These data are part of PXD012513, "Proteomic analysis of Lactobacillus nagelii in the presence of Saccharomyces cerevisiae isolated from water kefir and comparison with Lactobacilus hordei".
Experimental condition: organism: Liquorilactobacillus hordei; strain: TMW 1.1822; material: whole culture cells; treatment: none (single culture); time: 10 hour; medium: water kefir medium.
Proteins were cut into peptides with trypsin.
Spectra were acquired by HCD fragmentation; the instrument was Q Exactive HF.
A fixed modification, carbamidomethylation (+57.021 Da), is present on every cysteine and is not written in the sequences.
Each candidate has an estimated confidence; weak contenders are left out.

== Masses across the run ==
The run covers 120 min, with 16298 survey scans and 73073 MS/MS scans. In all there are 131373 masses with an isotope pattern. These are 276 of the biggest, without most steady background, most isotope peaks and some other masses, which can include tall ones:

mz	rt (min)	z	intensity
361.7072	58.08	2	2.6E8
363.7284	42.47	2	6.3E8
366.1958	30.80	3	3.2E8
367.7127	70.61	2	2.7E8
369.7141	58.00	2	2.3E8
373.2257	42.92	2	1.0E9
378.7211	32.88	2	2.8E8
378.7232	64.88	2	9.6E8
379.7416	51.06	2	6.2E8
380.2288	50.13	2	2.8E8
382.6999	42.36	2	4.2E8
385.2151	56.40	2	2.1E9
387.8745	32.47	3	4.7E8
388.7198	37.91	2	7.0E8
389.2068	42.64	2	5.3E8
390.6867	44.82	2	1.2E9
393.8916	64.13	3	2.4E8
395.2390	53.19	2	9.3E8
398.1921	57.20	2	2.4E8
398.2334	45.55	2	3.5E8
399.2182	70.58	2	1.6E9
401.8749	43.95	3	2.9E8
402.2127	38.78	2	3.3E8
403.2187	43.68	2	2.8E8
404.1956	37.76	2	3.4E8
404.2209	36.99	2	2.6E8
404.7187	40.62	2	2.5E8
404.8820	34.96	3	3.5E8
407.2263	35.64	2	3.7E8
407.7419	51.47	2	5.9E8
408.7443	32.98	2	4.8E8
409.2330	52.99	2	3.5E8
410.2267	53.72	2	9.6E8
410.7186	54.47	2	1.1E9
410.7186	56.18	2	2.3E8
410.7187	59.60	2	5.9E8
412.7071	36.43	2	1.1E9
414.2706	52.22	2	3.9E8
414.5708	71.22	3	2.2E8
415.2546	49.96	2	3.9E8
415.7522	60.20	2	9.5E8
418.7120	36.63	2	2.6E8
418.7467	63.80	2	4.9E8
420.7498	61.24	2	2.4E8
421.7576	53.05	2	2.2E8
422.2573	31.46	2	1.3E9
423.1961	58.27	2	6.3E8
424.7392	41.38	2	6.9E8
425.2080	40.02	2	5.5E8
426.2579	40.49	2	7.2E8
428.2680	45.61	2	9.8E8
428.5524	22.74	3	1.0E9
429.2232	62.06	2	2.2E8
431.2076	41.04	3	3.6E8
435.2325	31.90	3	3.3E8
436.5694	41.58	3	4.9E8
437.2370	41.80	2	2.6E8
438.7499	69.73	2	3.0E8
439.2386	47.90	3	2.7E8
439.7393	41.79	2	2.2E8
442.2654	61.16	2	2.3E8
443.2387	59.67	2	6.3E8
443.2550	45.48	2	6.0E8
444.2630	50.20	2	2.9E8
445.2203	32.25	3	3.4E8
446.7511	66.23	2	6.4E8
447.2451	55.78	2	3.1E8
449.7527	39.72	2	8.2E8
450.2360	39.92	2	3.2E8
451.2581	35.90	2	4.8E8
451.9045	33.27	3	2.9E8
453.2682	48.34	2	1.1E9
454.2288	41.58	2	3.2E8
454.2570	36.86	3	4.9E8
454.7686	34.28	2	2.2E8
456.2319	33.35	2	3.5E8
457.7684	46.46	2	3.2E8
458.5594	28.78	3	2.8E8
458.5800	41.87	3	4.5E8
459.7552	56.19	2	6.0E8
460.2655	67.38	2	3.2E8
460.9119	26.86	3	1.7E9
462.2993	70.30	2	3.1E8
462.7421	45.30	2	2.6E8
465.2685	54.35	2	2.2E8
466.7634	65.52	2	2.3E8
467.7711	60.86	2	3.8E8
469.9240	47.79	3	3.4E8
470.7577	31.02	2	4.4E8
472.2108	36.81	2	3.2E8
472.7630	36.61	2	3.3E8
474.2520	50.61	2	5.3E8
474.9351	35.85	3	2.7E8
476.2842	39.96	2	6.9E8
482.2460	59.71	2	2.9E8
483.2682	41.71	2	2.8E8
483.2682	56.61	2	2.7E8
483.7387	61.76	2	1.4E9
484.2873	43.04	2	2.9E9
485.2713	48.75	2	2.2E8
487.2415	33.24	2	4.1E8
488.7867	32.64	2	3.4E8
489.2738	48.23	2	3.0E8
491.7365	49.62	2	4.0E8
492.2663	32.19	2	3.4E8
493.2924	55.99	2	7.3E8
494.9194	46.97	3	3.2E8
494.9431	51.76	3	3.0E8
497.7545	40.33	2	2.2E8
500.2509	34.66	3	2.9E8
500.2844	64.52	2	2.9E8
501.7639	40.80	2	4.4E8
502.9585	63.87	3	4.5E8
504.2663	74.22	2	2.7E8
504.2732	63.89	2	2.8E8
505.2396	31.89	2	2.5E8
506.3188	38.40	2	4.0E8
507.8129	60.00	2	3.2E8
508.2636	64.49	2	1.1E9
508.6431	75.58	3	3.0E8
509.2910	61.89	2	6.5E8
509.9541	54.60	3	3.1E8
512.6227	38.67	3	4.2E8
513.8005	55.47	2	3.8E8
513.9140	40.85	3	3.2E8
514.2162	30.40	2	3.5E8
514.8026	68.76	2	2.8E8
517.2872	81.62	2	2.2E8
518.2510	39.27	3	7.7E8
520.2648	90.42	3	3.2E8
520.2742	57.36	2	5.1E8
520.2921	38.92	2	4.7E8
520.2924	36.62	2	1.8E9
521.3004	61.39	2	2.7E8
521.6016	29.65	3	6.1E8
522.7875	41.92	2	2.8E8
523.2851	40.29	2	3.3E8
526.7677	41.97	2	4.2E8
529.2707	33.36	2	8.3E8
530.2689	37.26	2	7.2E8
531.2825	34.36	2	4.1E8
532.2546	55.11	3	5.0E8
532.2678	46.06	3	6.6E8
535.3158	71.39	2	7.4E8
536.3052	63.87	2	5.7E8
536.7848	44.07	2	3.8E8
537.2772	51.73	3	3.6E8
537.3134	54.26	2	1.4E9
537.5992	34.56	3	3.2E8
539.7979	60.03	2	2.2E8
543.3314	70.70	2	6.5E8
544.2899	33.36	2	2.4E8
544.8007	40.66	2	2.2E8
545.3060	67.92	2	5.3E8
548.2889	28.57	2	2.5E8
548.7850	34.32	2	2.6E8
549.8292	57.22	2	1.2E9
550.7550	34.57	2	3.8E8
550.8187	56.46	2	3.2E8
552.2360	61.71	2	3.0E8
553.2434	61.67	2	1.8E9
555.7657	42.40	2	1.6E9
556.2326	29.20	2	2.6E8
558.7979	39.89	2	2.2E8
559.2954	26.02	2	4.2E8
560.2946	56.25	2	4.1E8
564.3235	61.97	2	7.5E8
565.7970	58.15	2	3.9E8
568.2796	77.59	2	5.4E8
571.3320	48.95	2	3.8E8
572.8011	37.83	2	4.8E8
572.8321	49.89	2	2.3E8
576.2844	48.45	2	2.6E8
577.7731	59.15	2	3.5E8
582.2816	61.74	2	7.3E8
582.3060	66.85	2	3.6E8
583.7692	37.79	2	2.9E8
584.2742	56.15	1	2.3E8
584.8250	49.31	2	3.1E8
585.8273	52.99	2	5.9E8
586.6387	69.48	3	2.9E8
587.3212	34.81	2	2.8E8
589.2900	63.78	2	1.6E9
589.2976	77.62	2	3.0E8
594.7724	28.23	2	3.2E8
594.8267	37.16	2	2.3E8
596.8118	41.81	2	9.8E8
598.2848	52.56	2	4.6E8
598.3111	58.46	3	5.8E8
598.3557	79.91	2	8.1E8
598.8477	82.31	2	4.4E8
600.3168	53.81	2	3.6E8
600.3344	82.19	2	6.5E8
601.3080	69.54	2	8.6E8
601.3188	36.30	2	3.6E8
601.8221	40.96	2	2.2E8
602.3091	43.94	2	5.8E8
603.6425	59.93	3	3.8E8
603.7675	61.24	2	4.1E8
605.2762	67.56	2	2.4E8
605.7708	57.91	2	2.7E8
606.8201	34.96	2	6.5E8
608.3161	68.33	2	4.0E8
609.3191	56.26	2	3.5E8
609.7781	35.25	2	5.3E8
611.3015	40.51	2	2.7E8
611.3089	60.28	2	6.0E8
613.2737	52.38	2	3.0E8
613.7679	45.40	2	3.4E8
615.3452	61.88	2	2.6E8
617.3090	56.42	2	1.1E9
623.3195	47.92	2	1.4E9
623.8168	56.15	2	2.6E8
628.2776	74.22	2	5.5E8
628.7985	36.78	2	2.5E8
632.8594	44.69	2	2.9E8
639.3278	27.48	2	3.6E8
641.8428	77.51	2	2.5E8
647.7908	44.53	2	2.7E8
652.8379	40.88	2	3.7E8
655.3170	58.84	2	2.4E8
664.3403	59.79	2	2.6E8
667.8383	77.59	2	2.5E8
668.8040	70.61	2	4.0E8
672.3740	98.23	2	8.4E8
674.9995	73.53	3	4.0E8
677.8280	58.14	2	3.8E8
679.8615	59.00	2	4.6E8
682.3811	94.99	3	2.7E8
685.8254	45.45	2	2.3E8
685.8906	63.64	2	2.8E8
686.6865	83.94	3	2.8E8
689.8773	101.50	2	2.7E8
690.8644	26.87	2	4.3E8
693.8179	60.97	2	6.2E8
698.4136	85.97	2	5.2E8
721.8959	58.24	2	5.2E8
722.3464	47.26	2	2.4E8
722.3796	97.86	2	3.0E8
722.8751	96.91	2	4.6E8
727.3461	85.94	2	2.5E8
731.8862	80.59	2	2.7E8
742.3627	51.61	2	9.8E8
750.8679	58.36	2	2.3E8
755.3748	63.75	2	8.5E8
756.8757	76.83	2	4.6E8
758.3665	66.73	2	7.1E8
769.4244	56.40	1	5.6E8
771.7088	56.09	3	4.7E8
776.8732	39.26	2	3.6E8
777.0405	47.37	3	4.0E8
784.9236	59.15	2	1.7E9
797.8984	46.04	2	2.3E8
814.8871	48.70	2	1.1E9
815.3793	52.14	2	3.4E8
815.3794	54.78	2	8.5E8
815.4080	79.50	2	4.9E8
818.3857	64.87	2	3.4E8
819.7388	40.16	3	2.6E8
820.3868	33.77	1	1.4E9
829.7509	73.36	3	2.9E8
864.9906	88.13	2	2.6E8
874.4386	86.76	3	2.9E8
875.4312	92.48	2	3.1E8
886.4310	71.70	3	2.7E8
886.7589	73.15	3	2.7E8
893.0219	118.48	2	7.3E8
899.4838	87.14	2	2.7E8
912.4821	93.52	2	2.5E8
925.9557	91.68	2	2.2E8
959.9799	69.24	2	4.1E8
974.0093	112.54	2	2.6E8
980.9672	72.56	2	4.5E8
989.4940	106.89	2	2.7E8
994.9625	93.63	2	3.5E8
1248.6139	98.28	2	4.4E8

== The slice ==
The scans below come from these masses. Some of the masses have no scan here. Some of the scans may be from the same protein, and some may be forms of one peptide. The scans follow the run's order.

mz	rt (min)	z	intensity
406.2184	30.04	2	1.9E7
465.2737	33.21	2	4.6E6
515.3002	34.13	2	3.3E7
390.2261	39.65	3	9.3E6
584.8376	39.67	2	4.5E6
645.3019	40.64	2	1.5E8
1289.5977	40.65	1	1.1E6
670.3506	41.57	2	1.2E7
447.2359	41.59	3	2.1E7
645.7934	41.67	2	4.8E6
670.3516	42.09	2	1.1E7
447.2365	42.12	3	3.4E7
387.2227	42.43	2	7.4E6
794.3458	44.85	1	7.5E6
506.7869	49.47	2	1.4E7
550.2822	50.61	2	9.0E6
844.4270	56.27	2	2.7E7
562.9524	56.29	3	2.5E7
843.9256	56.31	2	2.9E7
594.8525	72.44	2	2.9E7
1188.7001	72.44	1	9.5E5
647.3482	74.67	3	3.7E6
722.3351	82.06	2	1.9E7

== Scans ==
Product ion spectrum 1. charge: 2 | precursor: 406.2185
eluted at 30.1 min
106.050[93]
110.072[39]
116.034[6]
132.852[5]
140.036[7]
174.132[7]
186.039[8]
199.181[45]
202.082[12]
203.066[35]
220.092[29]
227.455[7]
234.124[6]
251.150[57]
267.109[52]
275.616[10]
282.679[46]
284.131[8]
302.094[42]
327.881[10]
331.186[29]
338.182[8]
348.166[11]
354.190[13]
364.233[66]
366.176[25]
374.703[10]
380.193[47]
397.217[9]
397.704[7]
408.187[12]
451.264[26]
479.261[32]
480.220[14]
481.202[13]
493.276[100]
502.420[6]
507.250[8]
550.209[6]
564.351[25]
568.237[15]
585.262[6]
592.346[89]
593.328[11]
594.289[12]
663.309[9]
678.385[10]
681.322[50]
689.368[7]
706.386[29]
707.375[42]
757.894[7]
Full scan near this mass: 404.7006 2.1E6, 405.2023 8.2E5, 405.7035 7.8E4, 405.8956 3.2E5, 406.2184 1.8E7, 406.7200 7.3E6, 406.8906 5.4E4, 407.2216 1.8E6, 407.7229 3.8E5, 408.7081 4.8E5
Fragment assignments: b4 (493.28), y1 (106.05), b5 (592.35), b3 (364.23), LH internal (251.15), HE internal (267.11), y6-NH3 (681.32), LHE internal (380.19), a2 (199.18), imm. H (110.07), y2-NH3 (203.07), LHEV internal (479.26), b6 (706.39), y2 (220.09), a5 (564.35), HEV internal (366.18), y5-NH3 (568.24), HEVN internal (480.22), y2-H2O (202.08), HEV-H2O internal (348.17), parent-H2O^2 (397.22), y5-H2O^2 (284.13), parent-NH3^2 (397.70), y5 (585.26)
ID: ILHEVNS
ID confidence: 99%

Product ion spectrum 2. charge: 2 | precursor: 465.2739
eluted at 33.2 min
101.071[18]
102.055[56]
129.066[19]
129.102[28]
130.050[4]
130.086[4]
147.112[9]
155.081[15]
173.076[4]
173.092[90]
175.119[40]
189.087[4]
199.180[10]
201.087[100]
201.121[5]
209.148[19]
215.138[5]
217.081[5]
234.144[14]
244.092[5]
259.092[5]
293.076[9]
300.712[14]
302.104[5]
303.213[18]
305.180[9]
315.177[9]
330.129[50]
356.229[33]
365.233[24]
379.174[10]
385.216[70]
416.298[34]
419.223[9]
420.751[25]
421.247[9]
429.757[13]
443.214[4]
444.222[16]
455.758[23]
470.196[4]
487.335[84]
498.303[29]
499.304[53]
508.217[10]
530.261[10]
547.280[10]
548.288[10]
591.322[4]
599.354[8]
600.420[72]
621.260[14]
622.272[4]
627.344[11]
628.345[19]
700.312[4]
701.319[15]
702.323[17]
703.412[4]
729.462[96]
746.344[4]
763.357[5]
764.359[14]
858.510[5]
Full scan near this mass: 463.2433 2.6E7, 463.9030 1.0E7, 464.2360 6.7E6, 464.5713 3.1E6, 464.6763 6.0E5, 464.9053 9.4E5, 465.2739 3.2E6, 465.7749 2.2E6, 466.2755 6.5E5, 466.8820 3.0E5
Fragment assignments: b2 (201.09), y6 (729.46), a2 (173.09), y4 (487.34), y5 (600.42), imm. E (102.06), b3 (330.13), y1 (175.12), y3 (416.30), y6-H2O^2 (356.23), y7-H2O^2 (420.75), y6^2 (365.23), y2 (303.21), y5^2 (300.71), y7^2 (429.76), y7-NH3^2 (421.25), EE internal (259.09), y7 (858.51), b4 (443.21)
ID: AEELAIKR
ID confidence: 99%
Likely interfering peptide: RIDIESEQNASK/3 at m/z 463.90, with y1 (147.11), y2 (234.14), y3 (305.18), b3 (385.22), y4 (419.22), b4 (498.30), y5 (547.28), b5 (627.34), y7 (763.36)

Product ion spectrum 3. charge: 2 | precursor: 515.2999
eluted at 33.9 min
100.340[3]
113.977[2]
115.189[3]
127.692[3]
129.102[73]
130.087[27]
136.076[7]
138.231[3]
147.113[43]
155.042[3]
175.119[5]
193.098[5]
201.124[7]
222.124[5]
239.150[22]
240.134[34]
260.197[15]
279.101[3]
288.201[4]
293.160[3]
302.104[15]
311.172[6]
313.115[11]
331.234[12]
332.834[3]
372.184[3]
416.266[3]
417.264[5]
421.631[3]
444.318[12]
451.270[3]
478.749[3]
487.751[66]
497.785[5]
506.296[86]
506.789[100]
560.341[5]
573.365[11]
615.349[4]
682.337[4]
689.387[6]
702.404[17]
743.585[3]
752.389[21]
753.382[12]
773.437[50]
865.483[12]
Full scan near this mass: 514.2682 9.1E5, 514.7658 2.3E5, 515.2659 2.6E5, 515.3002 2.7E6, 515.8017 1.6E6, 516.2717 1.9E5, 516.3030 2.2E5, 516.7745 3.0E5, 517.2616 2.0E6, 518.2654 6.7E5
Fragment assignments: parent-NH3^2 (506.79), parent-H2O^2 (506.30), y1-H2O (129.10), y7 (773.44), y1 (147.11), b2-NH3 (240.13), y1-NH3 (130.09), b2-H2O (239.15), b7-H2O (752.39), y6 (702.40), y2 (260.20), y3 (331.23), b8-H2O (865.48), y4 (444.32), b7-NH3 (753.38), y5 (573.37), b3-NH3 (311.17), b6-NH3 (682.34), y8^2 (451.27)
ID: QKAEELAIK
ID confidence: 99%

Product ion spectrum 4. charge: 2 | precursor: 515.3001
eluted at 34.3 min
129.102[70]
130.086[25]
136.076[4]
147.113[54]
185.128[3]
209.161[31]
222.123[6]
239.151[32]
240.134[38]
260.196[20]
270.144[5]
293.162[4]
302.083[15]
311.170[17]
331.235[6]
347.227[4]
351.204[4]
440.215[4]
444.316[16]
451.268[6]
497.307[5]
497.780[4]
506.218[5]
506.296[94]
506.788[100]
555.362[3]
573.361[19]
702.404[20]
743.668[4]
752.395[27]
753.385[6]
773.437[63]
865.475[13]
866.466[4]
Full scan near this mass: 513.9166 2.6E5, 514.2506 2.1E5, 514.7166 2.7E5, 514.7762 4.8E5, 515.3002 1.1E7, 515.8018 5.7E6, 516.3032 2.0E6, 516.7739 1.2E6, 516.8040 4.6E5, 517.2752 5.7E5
The same precursor as scan 3 and at about the same time. Shared peaks include that scan's y1, y2, y3, y4, y5, y6, y7 and y8^2.
Fragment assignments: parent-NH3^2 (506.79), parent-H2O^2 (506.30), y1-H2O (129.10), y7 (773.44), y1 (147.11), b2-NH3 (240.13), b2-H2O (239.15), b7-H2O (752.40), y1-NH3 (130.09), y6 (702.40), y2 (260.20), y5 (573.36), b3-NH3 (311.17), y4 (444.32), b8-H2O (865.48), y8^2 (451.27), y3 (331.24), b7-NH3 (753.39), b4-NH3 (440.22), b8-NH3 (866.47), LA internal (185.13)
ID: QKAEELAIK
ID confidence: 99%

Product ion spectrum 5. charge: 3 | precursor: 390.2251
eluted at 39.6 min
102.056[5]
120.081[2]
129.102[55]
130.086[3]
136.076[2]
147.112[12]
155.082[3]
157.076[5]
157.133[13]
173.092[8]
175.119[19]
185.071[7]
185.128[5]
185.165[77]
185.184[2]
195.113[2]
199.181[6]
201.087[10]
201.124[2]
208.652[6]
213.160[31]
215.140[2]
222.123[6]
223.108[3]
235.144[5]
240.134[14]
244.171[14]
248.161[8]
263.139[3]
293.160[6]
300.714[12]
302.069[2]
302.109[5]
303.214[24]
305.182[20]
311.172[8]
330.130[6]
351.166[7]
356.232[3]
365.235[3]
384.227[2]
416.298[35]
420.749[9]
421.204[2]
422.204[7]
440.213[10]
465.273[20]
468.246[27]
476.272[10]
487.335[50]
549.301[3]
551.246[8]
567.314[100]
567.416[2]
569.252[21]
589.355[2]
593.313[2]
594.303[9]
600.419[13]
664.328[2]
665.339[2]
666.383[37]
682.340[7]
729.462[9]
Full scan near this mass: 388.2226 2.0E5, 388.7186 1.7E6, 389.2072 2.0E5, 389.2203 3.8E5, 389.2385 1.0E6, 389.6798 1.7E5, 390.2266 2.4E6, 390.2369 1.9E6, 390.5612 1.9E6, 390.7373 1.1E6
Compared with scan 2, the neutral mass is about 239.12 Da heavier. Recurring here: that scan's y1, y2, y3, y4, y5, y5^2, y6 and y6^2. Moved by the same mass: scan 2's b2 to 440.21 (b4 here), b3 to 569.25 (b5 here), b4 to 682.34 (b6 here).
Fragment assignments: y4 (487.34), y3 (416.30), y2 (303.21), b5 (569.25), y8^2 (465.27), y1 (175.12), b2 (240.13), y4^2 (244.17), y5 (600.42), y5^2 (300.71), b4 (440.21), y6 (729.46), y7-H2O^2 (420.75), b3 (311.17), b5-H2O (551.25), b6 (682.34), b4-H2O (422.20), AEE internal (330.13), b2-H2O (222.12), y3^2 (208.65), b3-H2O (293.16), imm. E (102.06), b2-NH3 (223.11), y6^2 (365.24), y6-H2O^2 (356.23), parent-H2O^3 (384.23), b6-H2O (664.33)
ID: [-17.0265]-QKAEELAIKR
ID confidence: 90%
Likely interfering peptide: IVVYGTK/2 at m/z 390.24, with y1 (147.11), b2 (213.16), y2 (248.16), y3 (305.18), y4 (468.25), y5 (567.31), y6 (666.38)

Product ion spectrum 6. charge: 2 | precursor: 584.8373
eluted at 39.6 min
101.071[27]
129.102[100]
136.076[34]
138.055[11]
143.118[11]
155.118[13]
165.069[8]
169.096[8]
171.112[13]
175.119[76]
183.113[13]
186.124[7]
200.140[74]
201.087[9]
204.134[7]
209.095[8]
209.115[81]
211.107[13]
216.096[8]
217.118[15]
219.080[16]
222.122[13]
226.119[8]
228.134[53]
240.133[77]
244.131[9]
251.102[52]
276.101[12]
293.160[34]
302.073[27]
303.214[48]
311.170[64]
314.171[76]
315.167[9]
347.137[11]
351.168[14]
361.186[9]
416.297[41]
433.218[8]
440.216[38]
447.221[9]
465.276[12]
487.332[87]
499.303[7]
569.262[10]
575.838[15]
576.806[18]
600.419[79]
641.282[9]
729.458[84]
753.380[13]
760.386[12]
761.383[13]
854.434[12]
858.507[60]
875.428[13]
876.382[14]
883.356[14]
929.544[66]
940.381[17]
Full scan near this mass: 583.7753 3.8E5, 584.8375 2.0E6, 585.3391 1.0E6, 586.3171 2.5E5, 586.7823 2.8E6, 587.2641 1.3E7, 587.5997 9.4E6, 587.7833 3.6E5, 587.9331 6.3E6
Same neutral mass as scan 5, in a different charge state and at about the same time. Shared peaks include scan 5's b5, y1, y2, y3, y4, y5, y6 and y8^2.
Fragment assignments: y4 (487.33), y6 (729.46), y5 (600.42), b2 (240.13), y1 (175.12), ELA internal (314.17), KA internal (200.14), y8 (929.54), b3 (311.17), y7 (858.51), y2 (303.21), y3 (416.30), b4 (440.22), b3-H2O (293.16), imm. Q (101.07), parent-H2O^2 (575.84), b2-H2O (222.12), b7 (753.38), y8^2 (465.28), b5 (569.26), AE internal (201.09)
ID: [-17.0265]-QKAEELAIKR
ID confidence: 99%

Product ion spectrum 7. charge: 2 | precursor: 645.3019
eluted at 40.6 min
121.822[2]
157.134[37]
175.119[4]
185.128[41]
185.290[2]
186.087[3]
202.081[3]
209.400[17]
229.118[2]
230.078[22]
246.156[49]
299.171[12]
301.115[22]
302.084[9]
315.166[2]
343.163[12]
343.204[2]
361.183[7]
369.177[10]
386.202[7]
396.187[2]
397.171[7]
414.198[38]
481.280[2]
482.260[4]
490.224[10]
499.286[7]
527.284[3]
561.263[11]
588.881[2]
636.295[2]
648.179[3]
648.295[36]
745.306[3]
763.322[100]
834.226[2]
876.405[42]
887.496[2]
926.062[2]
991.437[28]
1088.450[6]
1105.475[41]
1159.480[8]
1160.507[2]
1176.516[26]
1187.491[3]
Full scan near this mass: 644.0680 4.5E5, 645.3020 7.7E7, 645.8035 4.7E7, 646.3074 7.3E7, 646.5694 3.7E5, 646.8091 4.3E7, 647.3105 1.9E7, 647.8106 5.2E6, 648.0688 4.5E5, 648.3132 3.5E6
Fragment assignments: y7 (763.32), y2 (246.16), y8 (876.41), y10 (1105.48), b2 (185.13), b4 (414.20), a2 (157.13), y6 (648.30), y9 (991.44), y11 (1176.52), AND internal (301.12), ND internal (230.08), NDI internal (343.16), b3 (299.17), y5 (561.26), y4 (490.22), y11-NH3 (1159.48), y3 (361.18), b4-NH3 (397.17), a5 (499.29), a4 (386.20), y10-NH3 (1088.45), y1 (175.12), AN internal (186.09), b5 (527.28), y7-H2O (745.31), ND-CO internal (202.08), b4-H2O (396.19), DI internal (229.12), parent-H2O^2 (636.30)
ID: IANDIDSAEDAR
ID confidence: 99%

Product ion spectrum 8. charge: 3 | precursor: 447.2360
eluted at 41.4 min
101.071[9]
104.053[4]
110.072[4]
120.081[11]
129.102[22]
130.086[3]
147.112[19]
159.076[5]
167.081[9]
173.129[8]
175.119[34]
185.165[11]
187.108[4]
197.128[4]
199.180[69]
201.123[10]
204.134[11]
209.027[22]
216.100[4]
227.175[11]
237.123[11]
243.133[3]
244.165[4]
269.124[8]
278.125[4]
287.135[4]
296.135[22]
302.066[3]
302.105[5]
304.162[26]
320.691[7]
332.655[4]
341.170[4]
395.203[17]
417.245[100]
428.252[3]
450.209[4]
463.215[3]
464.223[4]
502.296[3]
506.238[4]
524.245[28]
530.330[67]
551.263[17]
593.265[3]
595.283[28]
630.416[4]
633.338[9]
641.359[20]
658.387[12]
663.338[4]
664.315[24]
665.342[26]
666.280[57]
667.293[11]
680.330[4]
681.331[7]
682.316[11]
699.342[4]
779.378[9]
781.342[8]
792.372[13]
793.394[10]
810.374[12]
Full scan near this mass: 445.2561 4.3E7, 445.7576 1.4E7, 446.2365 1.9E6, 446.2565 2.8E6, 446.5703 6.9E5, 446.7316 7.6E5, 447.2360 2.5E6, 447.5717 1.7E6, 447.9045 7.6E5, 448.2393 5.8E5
Fragment assignments: y3 (417.25), II-CO internal (199.18), y4 (530.33), y1 (175.12), b5 (524.25), b6 (595.28), y2 (304.16), b3 (296.14), y5-NH3 (641.36), b4 (395.20), b8 (810.37), y5 (658.39), II internal (227.18), b7 (682.32), imm. Q (101.07), y5-H2O^2 (320.69), b2 (159.08), imm. H (110.07), b7-H2O^2 (332.66), b5-H2O (506.24), b3-H2O (278.13), y2-NH3 (287.14), IE internal (243.13)
ID: ASHVEASQIIER
ID confidence: 99%

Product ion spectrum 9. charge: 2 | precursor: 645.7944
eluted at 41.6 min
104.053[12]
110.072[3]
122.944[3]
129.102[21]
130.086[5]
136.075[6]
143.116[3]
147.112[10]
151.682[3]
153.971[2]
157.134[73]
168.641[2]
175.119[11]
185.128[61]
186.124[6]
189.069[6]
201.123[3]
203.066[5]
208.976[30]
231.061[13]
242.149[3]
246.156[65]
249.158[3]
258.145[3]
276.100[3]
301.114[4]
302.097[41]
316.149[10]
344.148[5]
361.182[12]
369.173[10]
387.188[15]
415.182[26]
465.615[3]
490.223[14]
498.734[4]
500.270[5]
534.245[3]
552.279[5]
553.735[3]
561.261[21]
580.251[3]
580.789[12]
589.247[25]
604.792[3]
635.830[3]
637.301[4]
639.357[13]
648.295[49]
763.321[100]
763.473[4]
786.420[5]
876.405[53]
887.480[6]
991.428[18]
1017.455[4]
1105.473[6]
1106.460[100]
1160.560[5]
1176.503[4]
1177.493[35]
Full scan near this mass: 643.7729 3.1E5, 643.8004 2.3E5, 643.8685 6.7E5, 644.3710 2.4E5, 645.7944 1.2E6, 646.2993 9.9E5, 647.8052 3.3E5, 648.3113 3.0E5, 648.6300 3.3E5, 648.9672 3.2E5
Relative to scan 7, the neutral mass is about 0.98 Da heavier. Shared peaks include that scan's y2, y3, y4, y5, y6, y7, y8 and y9. Shifted by that mass: scan 7's b4 to 415.18, y10 to 1106.46, y11 to 1177.49.
Fragment assignments: y10 (1106.46), y7 (763.32), a2 (157.13), y2 (246.16), b2 (185.13), y8 (876.41), y6 (648.30), AN[+0.9840]D internal (302.10), y11 (1177.49), b4 (415.18), y11^2 (589.25), y5 (561.26), y9 (991.43), a4 (387.19), y4 (490.22), N[+0.9840]D internal (231.06), y3 (361.18), y1 (175.12), IDS internal (316.15), N[+0.9840]DI internal (344.15), DS internal (203.07), y11-H2O^2 (580.25), y10^2 (553.74)
ID: IAN[+0.9840]DIDSAEDAR
ID confidence: 99%

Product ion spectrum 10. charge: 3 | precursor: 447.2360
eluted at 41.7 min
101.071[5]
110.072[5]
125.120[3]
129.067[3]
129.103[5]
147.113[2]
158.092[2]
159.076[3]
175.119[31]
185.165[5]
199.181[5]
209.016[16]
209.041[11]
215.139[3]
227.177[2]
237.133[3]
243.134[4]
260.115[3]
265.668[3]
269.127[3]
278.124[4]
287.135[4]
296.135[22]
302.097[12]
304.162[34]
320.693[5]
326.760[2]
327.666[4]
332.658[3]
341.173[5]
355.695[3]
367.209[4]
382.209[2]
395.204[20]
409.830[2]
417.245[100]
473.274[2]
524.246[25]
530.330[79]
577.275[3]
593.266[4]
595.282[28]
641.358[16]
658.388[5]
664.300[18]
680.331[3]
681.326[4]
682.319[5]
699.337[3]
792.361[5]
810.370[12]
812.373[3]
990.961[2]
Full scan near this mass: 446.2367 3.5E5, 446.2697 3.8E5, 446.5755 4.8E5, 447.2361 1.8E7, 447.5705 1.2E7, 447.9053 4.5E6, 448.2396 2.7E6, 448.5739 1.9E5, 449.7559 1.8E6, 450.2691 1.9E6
The same precursor as scan 8 and at about the same time. Shared peaks include that scan's b6, b7, b8, y1, y2, y3, y4 and y5.
Fragment assignments: y3 (417.25), y4 (530.33), y2 (304.16), y1 (175.12), b6 (595.28), b5 (524.25), b3 (296.14), b4 (395.20), b7-H2O (664.30), y5-NH3 (641.36), b8 (810.37), imm. Q (101.07), b7 (682.32), II-CO internal (199.18), b8-H2O (792.36), y5-H2O^2 (320.69), imm. H (110.07), y5 (658.39), IE internal (243.13), b3-H2O (278.12), a4 (367.21), y2-NH3 (287.14), IE-CO internal (215.14), b7-H2O^2 (332.66), b6-H2O (577.28), y4^2 (265.67), b2 (159.08), HV internal (237.13), II internal (227.18), y1-NH3 (158.09)
ID: ASHVEASQIIER
ID confidence: 99%

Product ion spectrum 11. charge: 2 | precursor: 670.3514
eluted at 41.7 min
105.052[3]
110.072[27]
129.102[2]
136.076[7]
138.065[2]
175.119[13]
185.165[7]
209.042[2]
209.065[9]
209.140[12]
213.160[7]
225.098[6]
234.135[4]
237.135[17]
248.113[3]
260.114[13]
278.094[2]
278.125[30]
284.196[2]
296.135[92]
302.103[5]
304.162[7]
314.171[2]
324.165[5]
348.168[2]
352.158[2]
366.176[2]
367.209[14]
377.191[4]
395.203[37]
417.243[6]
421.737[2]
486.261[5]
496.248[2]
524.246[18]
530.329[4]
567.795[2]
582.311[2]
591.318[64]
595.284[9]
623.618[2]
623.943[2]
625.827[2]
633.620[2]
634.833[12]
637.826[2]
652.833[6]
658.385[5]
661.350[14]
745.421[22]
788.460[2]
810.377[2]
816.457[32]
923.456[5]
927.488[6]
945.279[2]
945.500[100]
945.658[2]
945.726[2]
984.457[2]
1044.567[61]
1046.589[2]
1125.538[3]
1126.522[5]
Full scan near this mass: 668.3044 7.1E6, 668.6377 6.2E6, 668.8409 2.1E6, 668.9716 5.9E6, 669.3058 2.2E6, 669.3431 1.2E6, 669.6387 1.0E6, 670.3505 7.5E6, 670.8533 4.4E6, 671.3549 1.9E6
Same neutral mass as scan 8, at another charge and at about the same time. The peaks in common include scan 8's b5, b6, b8, y1, y2, y3, y4 and y5.
Fragment assignments: y8 (945.50), b3 (296.14), y10^2 (591.32), y9 (1044.57), b4 (395.20), y7 (816.46), b3-H2O (278.13), imm. H (110.07), y6 (745.42), b5 (524.25), HV internal (237.14), parent-H2O^2 (661.35), a4 (367.21), y1 (175.12), HV-CO internal (209.14), y11^2 (634.83), b6 (595.28), y2 (304.16), SH internal (225.10), y3 (417.24), y8-H2O (927.49), y5 (658.39), b9 (923.46), SHV internal (324.17), y4 (530.33), b4-H2O (377.19), HVE internal (366.18), b8 (810.38), y10-H2O^2 (582.31), a5 (496.25), HVE-H2O internal (348.17), y11-H2O^2 (625.83)
ID: ASHVEASQIIER
ID confidence: 99%

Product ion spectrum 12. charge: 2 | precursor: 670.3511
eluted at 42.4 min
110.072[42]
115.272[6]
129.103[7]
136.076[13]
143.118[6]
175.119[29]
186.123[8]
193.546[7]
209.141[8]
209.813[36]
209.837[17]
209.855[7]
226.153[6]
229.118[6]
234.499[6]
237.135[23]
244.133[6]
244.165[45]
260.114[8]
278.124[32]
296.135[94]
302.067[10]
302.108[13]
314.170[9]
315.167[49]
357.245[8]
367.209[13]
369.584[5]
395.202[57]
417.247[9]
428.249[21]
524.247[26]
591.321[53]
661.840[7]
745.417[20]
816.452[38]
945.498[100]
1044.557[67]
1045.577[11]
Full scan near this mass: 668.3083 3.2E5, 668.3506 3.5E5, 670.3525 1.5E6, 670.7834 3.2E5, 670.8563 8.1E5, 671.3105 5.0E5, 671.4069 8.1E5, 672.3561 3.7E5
The same precursor as scan 11. The peaks in common include that scan's b5, y1, y3, y6, y7, y8, y9 and y10^2.
Fragment assignments: y8 (945.50), b3 (296.14), y9 (1044.56), b4 (395.20), y10^2 (591.32), imm. H (110.07), y7 (816.45), b3-H2O (278.12), y1 (175.12), b5 (524.25), HV internal (237.14), y6 (745.42), a4 (367.21), y3 (417.25), HV-CO internal (209.14), parent-NH3^2 (661.84), VE internal (229.12)
ID: ASHVEASQIIER
ID confidence: 99%

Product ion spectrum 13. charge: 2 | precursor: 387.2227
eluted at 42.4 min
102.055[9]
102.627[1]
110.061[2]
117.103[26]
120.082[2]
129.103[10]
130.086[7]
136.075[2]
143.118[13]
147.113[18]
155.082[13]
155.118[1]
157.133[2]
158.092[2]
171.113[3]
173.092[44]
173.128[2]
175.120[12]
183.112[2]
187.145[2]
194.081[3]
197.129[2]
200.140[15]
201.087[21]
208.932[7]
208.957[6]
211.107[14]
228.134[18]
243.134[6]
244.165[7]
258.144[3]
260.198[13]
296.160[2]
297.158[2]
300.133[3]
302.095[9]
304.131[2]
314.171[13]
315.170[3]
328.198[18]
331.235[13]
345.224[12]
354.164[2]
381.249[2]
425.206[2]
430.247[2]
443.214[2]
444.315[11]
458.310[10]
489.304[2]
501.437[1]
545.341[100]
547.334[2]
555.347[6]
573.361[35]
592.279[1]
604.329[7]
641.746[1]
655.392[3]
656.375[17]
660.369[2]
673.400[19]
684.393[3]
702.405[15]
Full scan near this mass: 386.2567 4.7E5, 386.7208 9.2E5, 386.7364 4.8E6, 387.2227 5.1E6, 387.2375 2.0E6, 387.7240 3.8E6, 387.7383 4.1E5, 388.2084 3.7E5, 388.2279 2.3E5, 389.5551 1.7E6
Compared with scan 2, this peptide measures about 156.10 Da lighter. The peaks in common include that scan's b2 and b4. Shifted by that mass: that scan's y2 to 147.11 (y1 here), y3 to 260.20 (y2 here), y4 to 331.24 (y3 here), y5 to 444.32 (y4 here), y6 to 573.36 (y5 here).
Fragment assignments: a2 (173.09), y5 (573.36), b2 (201.09), y1 (147.11), y6 (702.41), ELA internal (314.17), y2 (260.20), y3 (331.24), y4 (444.32), y1-H2O (129.10), imm. E (102.06), y1-NH3 (130.09), y5-H2O (555.35), y6-H2O (684.39), b4 (443.21), b4-H2O (425.21), ELA-H2O internal (296.16)
ID: AEELAIK
ID confidence: 99%

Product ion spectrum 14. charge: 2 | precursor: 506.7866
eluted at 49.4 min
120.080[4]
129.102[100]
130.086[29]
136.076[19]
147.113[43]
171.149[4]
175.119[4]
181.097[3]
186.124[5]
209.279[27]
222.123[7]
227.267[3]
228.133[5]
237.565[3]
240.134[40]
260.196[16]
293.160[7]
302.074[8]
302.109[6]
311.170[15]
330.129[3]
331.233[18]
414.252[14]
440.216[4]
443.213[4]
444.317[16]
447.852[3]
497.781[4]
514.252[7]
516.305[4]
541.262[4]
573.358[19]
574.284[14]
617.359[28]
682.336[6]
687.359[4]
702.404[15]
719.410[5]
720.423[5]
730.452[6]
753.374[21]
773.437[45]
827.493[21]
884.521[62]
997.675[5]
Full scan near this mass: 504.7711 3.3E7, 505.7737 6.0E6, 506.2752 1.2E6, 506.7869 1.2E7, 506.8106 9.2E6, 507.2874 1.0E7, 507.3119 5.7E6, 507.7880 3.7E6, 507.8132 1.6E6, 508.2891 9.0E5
Against scan 3, the neutral mass is about 17.03 Da lighter. The peaks in common include scan 3's y1, y2, y3, y4, y5, y6 and y7.
Fragment assignments: y1-H2O (129.10), y7 (773.44), y1 (147.11), b2 (240.13), y1-NH3 (130.09), b7 (753.37), y5 (573.36), y3 (331.23), y2 (260.20), y4 (444.32), y6 (702.40), b3 (311.17), b2-H2O (222.12), b3-H2O (293.16), b6 (682.34), parent-H2O^2 (497.78), AEEL internal (443.21), b4 (440.22), AEE internal (330.13)
ID: [-17.0265]-QKAEELAIK
ID confidence: 99%

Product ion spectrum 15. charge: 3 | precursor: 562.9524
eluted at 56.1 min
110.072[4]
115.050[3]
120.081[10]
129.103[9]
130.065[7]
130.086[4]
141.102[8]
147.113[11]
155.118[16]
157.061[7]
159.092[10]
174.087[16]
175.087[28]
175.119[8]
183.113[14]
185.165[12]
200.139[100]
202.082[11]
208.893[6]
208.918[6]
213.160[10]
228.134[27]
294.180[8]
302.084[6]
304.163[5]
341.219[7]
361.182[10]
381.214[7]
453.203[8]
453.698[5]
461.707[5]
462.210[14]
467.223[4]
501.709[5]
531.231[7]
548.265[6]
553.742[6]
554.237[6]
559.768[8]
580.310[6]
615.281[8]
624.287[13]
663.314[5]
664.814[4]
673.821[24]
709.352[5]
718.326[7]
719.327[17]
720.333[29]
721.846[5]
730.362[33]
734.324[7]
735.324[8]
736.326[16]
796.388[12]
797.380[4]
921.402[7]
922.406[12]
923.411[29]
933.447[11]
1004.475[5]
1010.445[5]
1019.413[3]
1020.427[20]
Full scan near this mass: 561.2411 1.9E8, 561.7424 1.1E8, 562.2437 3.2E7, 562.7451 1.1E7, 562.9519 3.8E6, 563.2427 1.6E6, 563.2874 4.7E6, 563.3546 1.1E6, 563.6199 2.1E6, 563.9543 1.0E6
Fragment assignments: a2 (200.14), y13^2 (730.36), b2 (228.13), y12^2 (673.82), y11^2 (624.29), IV-CO internal (185.17), y7 (796.39), y8 (933.45), y1 (147.11), imm. F (120.08), IV internal (213.16), y1-H2O (129.10), y11-H2O^2 (615.28), y2 (294.18), y10^2 (559.77), y3 (381.21), b3 (341.22), y5 (580.31), y13-NH3^2 (721.85), y6 (709.35), y9 (1004.48), y1-NH3 (130.09), imm. H (110.07), y8^2 (467.22), y12-H2O^2 (664.81)
ID: NIIVENAHSEAQSFK
ID confidence: 99%

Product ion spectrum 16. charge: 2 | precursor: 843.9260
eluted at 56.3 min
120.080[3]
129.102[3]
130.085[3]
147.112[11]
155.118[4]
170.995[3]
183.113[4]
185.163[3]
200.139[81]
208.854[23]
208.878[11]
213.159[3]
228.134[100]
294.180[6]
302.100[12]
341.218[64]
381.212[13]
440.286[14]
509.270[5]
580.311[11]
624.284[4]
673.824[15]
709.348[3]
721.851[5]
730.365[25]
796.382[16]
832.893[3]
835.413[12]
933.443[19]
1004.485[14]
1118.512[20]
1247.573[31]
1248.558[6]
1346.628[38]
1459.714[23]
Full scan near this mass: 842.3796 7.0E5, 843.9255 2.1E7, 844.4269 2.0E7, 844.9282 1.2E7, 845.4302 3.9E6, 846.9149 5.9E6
The same neutral mass as scan 15, in a different charge state and at about the same time. Shared peaks include scan 15's y5, y6, y7, y8, y9, y11^2, y12^2 and y13^2.
Fragment assignments: b2 (228.13), a2 (200.14), b3 (341.22), y12 (1346.63), y11 (1247.57), y13^2 (730.37), y13 (1459.71), y10 (1118.51), y8 (933.44), y7 (796.38), y12^2 (673.82), y9 (1004.49), b4 (440.29), y3 (381.21), parent-NH3^2 (835.41), y1 (147.11), y5 (580.31), y2 (294.18), y13-NH3^2 (721.85), y4 (509.27), y11^2 (624.28), y1-H2O (129.10), imm. F (120.08), y6 (709.35), IV internal (213.16), y1-NH3 (130.09), IV-CO internal (185.16)
ID: NIIVENAHSEAQSFK
ID confidence: 99%

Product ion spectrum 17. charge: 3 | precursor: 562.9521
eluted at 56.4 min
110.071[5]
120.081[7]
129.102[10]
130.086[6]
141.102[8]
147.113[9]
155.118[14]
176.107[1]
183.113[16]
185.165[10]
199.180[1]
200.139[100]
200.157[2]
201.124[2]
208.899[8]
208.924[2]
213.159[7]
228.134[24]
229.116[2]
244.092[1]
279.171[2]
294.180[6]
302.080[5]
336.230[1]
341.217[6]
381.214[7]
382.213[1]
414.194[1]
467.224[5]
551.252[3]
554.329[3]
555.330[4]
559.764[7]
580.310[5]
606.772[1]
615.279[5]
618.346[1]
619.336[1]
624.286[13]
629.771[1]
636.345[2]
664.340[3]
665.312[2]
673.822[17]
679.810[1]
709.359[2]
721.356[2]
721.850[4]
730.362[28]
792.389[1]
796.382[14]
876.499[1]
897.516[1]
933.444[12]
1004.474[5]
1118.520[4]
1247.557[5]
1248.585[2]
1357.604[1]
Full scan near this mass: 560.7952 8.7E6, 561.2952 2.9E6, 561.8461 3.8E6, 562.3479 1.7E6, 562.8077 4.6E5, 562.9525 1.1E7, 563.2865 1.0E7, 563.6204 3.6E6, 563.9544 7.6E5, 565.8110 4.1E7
Same precursor as scan 15 and at about the same time. The peaks in common include that scan's y7, y8, y8^2, y9, y10^2, y11^2, y12^2 and y13^2.
Fragment assignments: a2 (200.14), y13^2 (730.36), b2 (228.13), y12^2 (673.82), y7 (796.38), y11^2 (624.29), y8 (933.44), IV-CO internal (185.17), y1-H2O (129.10), y1 (147.11), imm. F (120.08), IV internal (213.16), y10^2 (559.76), y3 (381.21), b3 (341.22), y2 (294.18), y1-NH3 (130.09), y8^2 (467.22), y11-H2O^2 (615.28), y5 (580.31), imm. H (110.07), y11 (1247.56), y9 (1004.47), y13-NH3^2 (721.85), y10 (1118.52), y10-NH3^2 (551.25), y6 (709.36), y12-NH3^2 (665.31), VE-CO internal (201.12), y13-H2O^2 (721.36), VE internal (229.12), EN internal (244.09)
ID: NIIVENAHSEAQSFK
ID confidence: 99%

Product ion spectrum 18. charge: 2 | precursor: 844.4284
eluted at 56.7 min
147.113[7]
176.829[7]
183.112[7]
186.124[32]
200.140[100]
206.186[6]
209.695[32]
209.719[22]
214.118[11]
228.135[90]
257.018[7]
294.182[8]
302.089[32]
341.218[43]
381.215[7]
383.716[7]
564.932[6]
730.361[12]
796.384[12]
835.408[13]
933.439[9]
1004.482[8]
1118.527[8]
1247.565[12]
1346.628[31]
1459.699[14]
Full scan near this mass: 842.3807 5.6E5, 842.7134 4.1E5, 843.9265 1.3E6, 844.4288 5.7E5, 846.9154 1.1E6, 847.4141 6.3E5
Fragment assignments: a2 (200.14), b2 (228.14), b3 (341.22), y12 (1346.63), y13 (1459.70), parent-NH3^2 (835.41), y7 (796.38), y11 (1247.57), y13^2 (730.36), y8 (933.44), y9 (1004.48), y10 (1118.53), y2 (294.18), y1 (147.11), y3 (381.22)
ID: NIIVENAHSEAQSFK as its M+1 isotope
ID confidence: 99%

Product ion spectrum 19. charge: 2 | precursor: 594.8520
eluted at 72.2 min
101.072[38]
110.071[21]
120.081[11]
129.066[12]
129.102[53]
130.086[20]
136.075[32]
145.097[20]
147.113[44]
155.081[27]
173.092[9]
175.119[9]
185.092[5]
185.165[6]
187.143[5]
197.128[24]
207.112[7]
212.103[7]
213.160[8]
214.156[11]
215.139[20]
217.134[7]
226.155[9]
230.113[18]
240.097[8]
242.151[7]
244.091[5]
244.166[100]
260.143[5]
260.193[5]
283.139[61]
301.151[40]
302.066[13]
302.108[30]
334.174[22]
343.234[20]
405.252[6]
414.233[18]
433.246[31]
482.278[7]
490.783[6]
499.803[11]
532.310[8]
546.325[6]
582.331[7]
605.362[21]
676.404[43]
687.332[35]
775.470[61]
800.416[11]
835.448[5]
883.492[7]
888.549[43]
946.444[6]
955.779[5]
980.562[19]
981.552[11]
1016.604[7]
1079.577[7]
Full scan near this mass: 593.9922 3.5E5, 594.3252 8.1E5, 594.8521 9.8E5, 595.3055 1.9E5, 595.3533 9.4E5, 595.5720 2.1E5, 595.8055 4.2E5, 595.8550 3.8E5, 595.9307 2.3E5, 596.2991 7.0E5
Fragment assignments: y2 (244.17), b3-H2O (283.14), y7 (775.47), y1-H2O (129.10), y1 (147.11), y6 (676.40), y8 (888.55), b3 (301.15), imm. Q (101.07), imm. Y (136.08), VAYV internal (433.25), b2-H2O (155.08), VP internal (197.13), VAY internal (334.17), y5 (605.36), y3 (343.23), y1-NH3 (130.09), a2 (145.10), b4 (414.23), TQ internal (230.11), QI-CO internal (214.16), b2 (173.09), y2-H2O (226.16), IV internal (213.16), QI internal (242.15), TQ-H2O internal (212.10), y9 (1016.60), IV-CO internal (185.17)
ID: ATQIVAYVVPK
ID confidence: 99%

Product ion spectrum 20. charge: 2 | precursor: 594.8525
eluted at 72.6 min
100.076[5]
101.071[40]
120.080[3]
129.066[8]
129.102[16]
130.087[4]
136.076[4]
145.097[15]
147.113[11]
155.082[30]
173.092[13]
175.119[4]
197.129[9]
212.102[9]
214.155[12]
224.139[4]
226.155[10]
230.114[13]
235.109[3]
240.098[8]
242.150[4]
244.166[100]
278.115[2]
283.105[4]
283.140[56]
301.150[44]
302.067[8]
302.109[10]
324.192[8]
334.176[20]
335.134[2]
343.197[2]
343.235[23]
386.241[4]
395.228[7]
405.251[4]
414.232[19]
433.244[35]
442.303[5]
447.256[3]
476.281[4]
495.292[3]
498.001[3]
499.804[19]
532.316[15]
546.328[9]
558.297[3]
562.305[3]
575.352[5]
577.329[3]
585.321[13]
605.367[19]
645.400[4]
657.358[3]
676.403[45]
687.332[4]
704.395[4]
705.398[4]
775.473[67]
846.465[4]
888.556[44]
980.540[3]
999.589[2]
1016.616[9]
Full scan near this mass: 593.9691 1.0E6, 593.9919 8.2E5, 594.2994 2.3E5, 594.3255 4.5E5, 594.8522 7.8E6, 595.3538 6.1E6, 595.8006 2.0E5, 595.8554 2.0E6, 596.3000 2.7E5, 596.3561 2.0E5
The same precursor as scan 19 and at about the same time. Shared peaks include that scan's y1, y2, y3, y5, y6, y7, y8 and y9.
Fragment assignments: y2 (244.17), y7 (775.47), b3-H2O (283.14), y6 (676.40), y8 (888.56), b3 (301.15), imm. Q (101.07), VAYV internal (433.24), b2-H2O (155.08), y3 (343.24), VAY internal (334.18), b4 (414.23), y5 (605.37), y1-H2O (129.10), a2 (145.10), TQ internal (230.11), b2 (173.09), QI-CO internal (214.16), y1 (147.11), y2-H2O (226.16), TQ-H2O internal (212.10), VP internal (197.13), y9 (1016.62), y4 (442.30), imm. Y (136.08), b8 (846.47), QI internal (242.15), a4 (386.24), y1-NH3 (130.09), b5-H2O (495.29), AY internal (235.11), TQI internal (343.20), y9-NH3 (999.59)
ID: ATQIVAYVVPK
ID confidence: 99%

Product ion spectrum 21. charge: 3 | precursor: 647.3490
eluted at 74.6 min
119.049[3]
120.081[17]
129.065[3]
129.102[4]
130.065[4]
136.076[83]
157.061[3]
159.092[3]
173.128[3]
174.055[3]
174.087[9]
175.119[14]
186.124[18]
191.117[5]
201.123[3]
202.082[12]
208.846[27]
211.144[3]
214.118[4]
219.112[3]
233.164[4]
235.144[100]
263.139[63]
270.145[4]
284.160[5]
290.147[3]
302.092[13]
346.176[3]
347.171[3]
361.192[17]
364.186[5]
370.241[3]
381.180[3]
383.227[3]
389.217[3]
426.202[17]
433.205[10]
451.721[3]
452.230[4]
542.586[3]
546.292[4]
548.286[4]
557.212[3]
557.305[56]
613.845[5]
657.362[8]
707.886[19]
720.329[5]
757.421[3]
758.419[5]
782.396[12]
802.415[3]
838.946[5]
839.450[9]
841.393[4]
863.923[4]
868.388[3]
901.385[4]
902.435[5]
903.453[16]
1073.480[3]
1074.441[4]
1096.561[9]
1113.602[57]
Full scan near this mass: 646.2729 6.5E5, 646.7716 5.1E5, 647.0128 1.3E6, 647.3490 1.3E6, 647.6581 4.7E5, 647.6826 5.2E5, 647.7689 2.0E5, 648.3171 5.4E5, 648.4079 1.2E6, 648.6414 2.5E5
Fragment assignments: a2 (235.14), imm. Y (136.08), b2 (263.14), y10 (1113.60), y10^2 (557.31), y13^2 (707.89), GK internal (186.12), b3 (426.20), y1 (175.12), y15^2 13C (839.45), y12^2 (657.36), y15^2 (838.95), y11^2 (613.85), YVT internal (364.19), y3 (389.22), VT internal (201.12), LP internal (211.14), VT-CO internal (173.13), y7 (802.42), YVT-H2O internal (346.18), y14^2 (757.42), y2 (290.15)
ID: YVYVTSLPLTNNGKVDR as its M+1 isotope
ID confidence: 99%

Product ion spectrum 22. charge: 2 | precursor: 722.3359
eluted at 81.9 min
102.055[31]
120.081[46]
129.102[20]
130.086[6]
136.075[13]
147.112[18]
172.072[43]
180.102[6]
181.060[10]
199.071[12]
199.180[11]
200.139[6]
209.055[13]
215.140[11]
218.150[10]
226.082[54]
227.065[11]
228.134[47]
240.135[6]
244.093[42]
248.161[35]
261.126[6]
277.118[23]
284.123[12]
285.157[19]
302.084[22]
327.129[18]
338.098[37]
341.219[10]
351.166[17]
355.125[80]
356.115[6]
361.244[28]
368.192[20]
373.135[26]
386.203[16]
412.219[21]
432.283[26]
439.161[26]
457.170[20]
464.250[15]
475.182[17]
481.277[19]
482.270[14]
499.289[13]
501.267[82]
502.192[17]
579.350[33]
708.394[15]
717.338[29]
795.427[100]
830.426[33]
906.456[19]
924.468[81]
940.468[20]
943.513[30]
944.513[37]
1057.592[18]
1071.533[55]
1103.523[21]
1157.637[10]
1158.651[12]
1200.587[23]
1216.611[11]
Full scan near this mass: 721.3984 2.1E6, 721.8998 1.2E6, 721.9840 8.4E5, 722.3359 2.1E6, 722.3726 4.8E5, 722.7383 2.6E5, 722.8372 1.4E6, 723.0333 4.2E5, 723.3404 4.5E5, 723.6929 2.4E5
Fragment assignments: y7 (795.43), y8 (924.47), b3-H2O (355.13), y9 (1071.53), b2-H2O (226.08), imm. F (120.08), b2 (244.09), y2 (248.16), y5 (579.35), a1 (102.06), y3 (361.24), y4 (432.28), b3 (373.14), y10 (1200.59), EF internal (277.12), y1-H2O (129.10), y8-H2O (906.46), y1 (147.11), b4-H2O (502.19), y6 (708.39), LT internal (215.14), b2-NH3 (227.07), y1-NH3 (130.09)
ID: ENEFESEFALTK
ID confidence: 99%
Likely interfering peptide: GNLTLIISEPGEKA/2 at m/z 721.40, with b2 (172.07), y2 (218.15), b3 (285.16), b4 (386.20), b5 (499.29), y5 (501.27), y7 (717.34), y8 (830.43), y9 (943.51), y11 (1157.64)

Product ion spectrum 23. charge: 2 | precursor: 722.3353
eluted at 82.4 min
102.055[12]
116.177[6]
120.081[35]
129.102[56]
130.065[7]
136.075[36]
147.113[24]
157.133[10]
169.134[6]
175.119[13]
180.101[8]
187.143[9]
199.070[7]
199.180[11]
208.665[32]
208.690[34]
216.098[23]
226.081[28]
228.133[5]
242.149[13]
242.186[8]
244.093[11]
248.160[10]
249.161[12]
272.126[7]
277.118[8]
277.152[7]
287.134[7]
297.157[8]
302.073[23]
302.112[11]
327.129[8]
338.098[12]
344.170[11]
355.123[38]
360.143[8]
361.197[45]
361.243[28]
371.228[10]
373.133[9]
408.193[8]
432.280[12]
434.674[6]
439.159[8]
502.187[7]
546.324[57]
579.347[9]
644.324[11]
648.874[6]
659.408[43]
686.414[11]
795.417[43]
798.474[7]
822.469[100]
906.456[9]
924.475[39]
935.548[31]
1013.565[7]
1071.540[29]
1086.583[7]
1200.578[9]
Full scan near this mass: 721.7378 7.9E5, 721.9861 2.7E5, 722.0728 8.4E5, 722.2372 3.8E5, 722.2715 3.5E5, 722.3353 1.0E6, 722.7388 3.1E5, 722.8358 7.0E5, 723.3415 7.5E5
The same precursor as scan 22. Recurring here: scan 22's y2, y3, y4, y5, y7, y8, y9 and y10.
Fragment assignments: y1-H2O (129.10), y7 (795.42), y8 (924.48), b3-H2O (355.12), imm. F (120.08), y9 (1071.54), b2-H2O (226.08), y3 (361.24), y1 (147.11), a2 (216.10), a1 (102.06), y4 (432.28), b2 (244.09), y2 (248.16), b3 (373.13), y10 (1200.58), y5 (579.35), y8-H2O (906.46), b4-H2O (502.19)
ID: ENEFESEFALTK
ID confidence: 99%
Likely interfering peptide: LKELNSLNTNTIYIGQTLK/3 at m/z 721.74, with b2 (242.19), b3 (371.23), y5 (546.32), y6 (659.41), b7 (798.47), y7 (822.47), b9 (1013.57)

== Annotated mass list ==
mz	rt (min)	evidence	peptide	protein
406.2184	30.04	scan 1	ILHEVNS	dltA
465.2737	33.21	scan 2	AEELAIKR	atpF
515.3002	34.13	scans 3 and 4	QKAEELAIK	atpF
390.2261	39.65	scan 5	[-17.0265]-QKAEELAIKR	atpF
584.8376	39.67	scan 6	[-17.0265]-QKAEELAIKR	atpF
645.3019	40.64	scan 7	IANDIDSAEDAR	atpF
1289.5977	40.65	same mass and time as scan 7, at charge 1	IANDIDSAEDAR	atpF
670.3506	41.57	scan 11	ASHVEASQIIER	atpF
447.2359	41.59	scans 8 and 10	ASHVEASQIIER	atpF
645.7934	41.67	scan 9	IAN[+0.9840]DIDSAEDAR	atpF
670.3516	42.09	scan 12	ASHVEASQIIER	atpF
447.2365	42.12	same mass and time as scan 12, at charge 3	ASHVEASQIIER	atpF
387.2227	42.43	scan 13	AEELAIK	atpF
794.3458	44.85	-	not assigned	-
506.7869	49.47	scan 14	[-17.0265]-QKAEELAIK	atpF
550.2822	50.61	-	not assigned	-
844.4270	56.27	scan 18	NIIVENAHSEAQSFK as its M+1 isotope	atpF
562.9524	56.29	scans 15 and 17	NIIVENAHSEAQSFK	atpF
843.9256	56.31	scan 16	NIIVENAHSEAQSFK	atpF
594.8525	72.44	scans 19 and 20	ATQIVAYVVPK	dltA
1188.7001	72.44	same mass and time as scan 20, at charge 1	ATQIVAYVVPK	dltA
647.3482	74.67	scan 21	YVYVTSLPLTNNGKVDR as its M+1 isotope	dltA
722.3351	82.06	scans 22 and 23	ENEFESEFALTK	dltA

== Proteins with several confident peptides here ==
- Scans 1, 19, 20, 21, 22 and 23: 4 peptides of D-alanine--D-alanyl carrier protein ligase (dltA, A0A3S6QSW9, Liquorilactobacillus hordei). These scans cover residues 458-480, 499-515 and 518-524 of its 524 residues.
- Scans 2, 3, 4, 5, 6, 7, 8, 9, 10, 11, 12, 13, 14, 15, 16, 17 and 18: 7 peptides of ATP synthase subunit b (atpF, A0A3Q8C9U4, Liquorilactobacillus hordei). These scans cover residues 52-73, 79-90 and 100-114 of its 175 residues.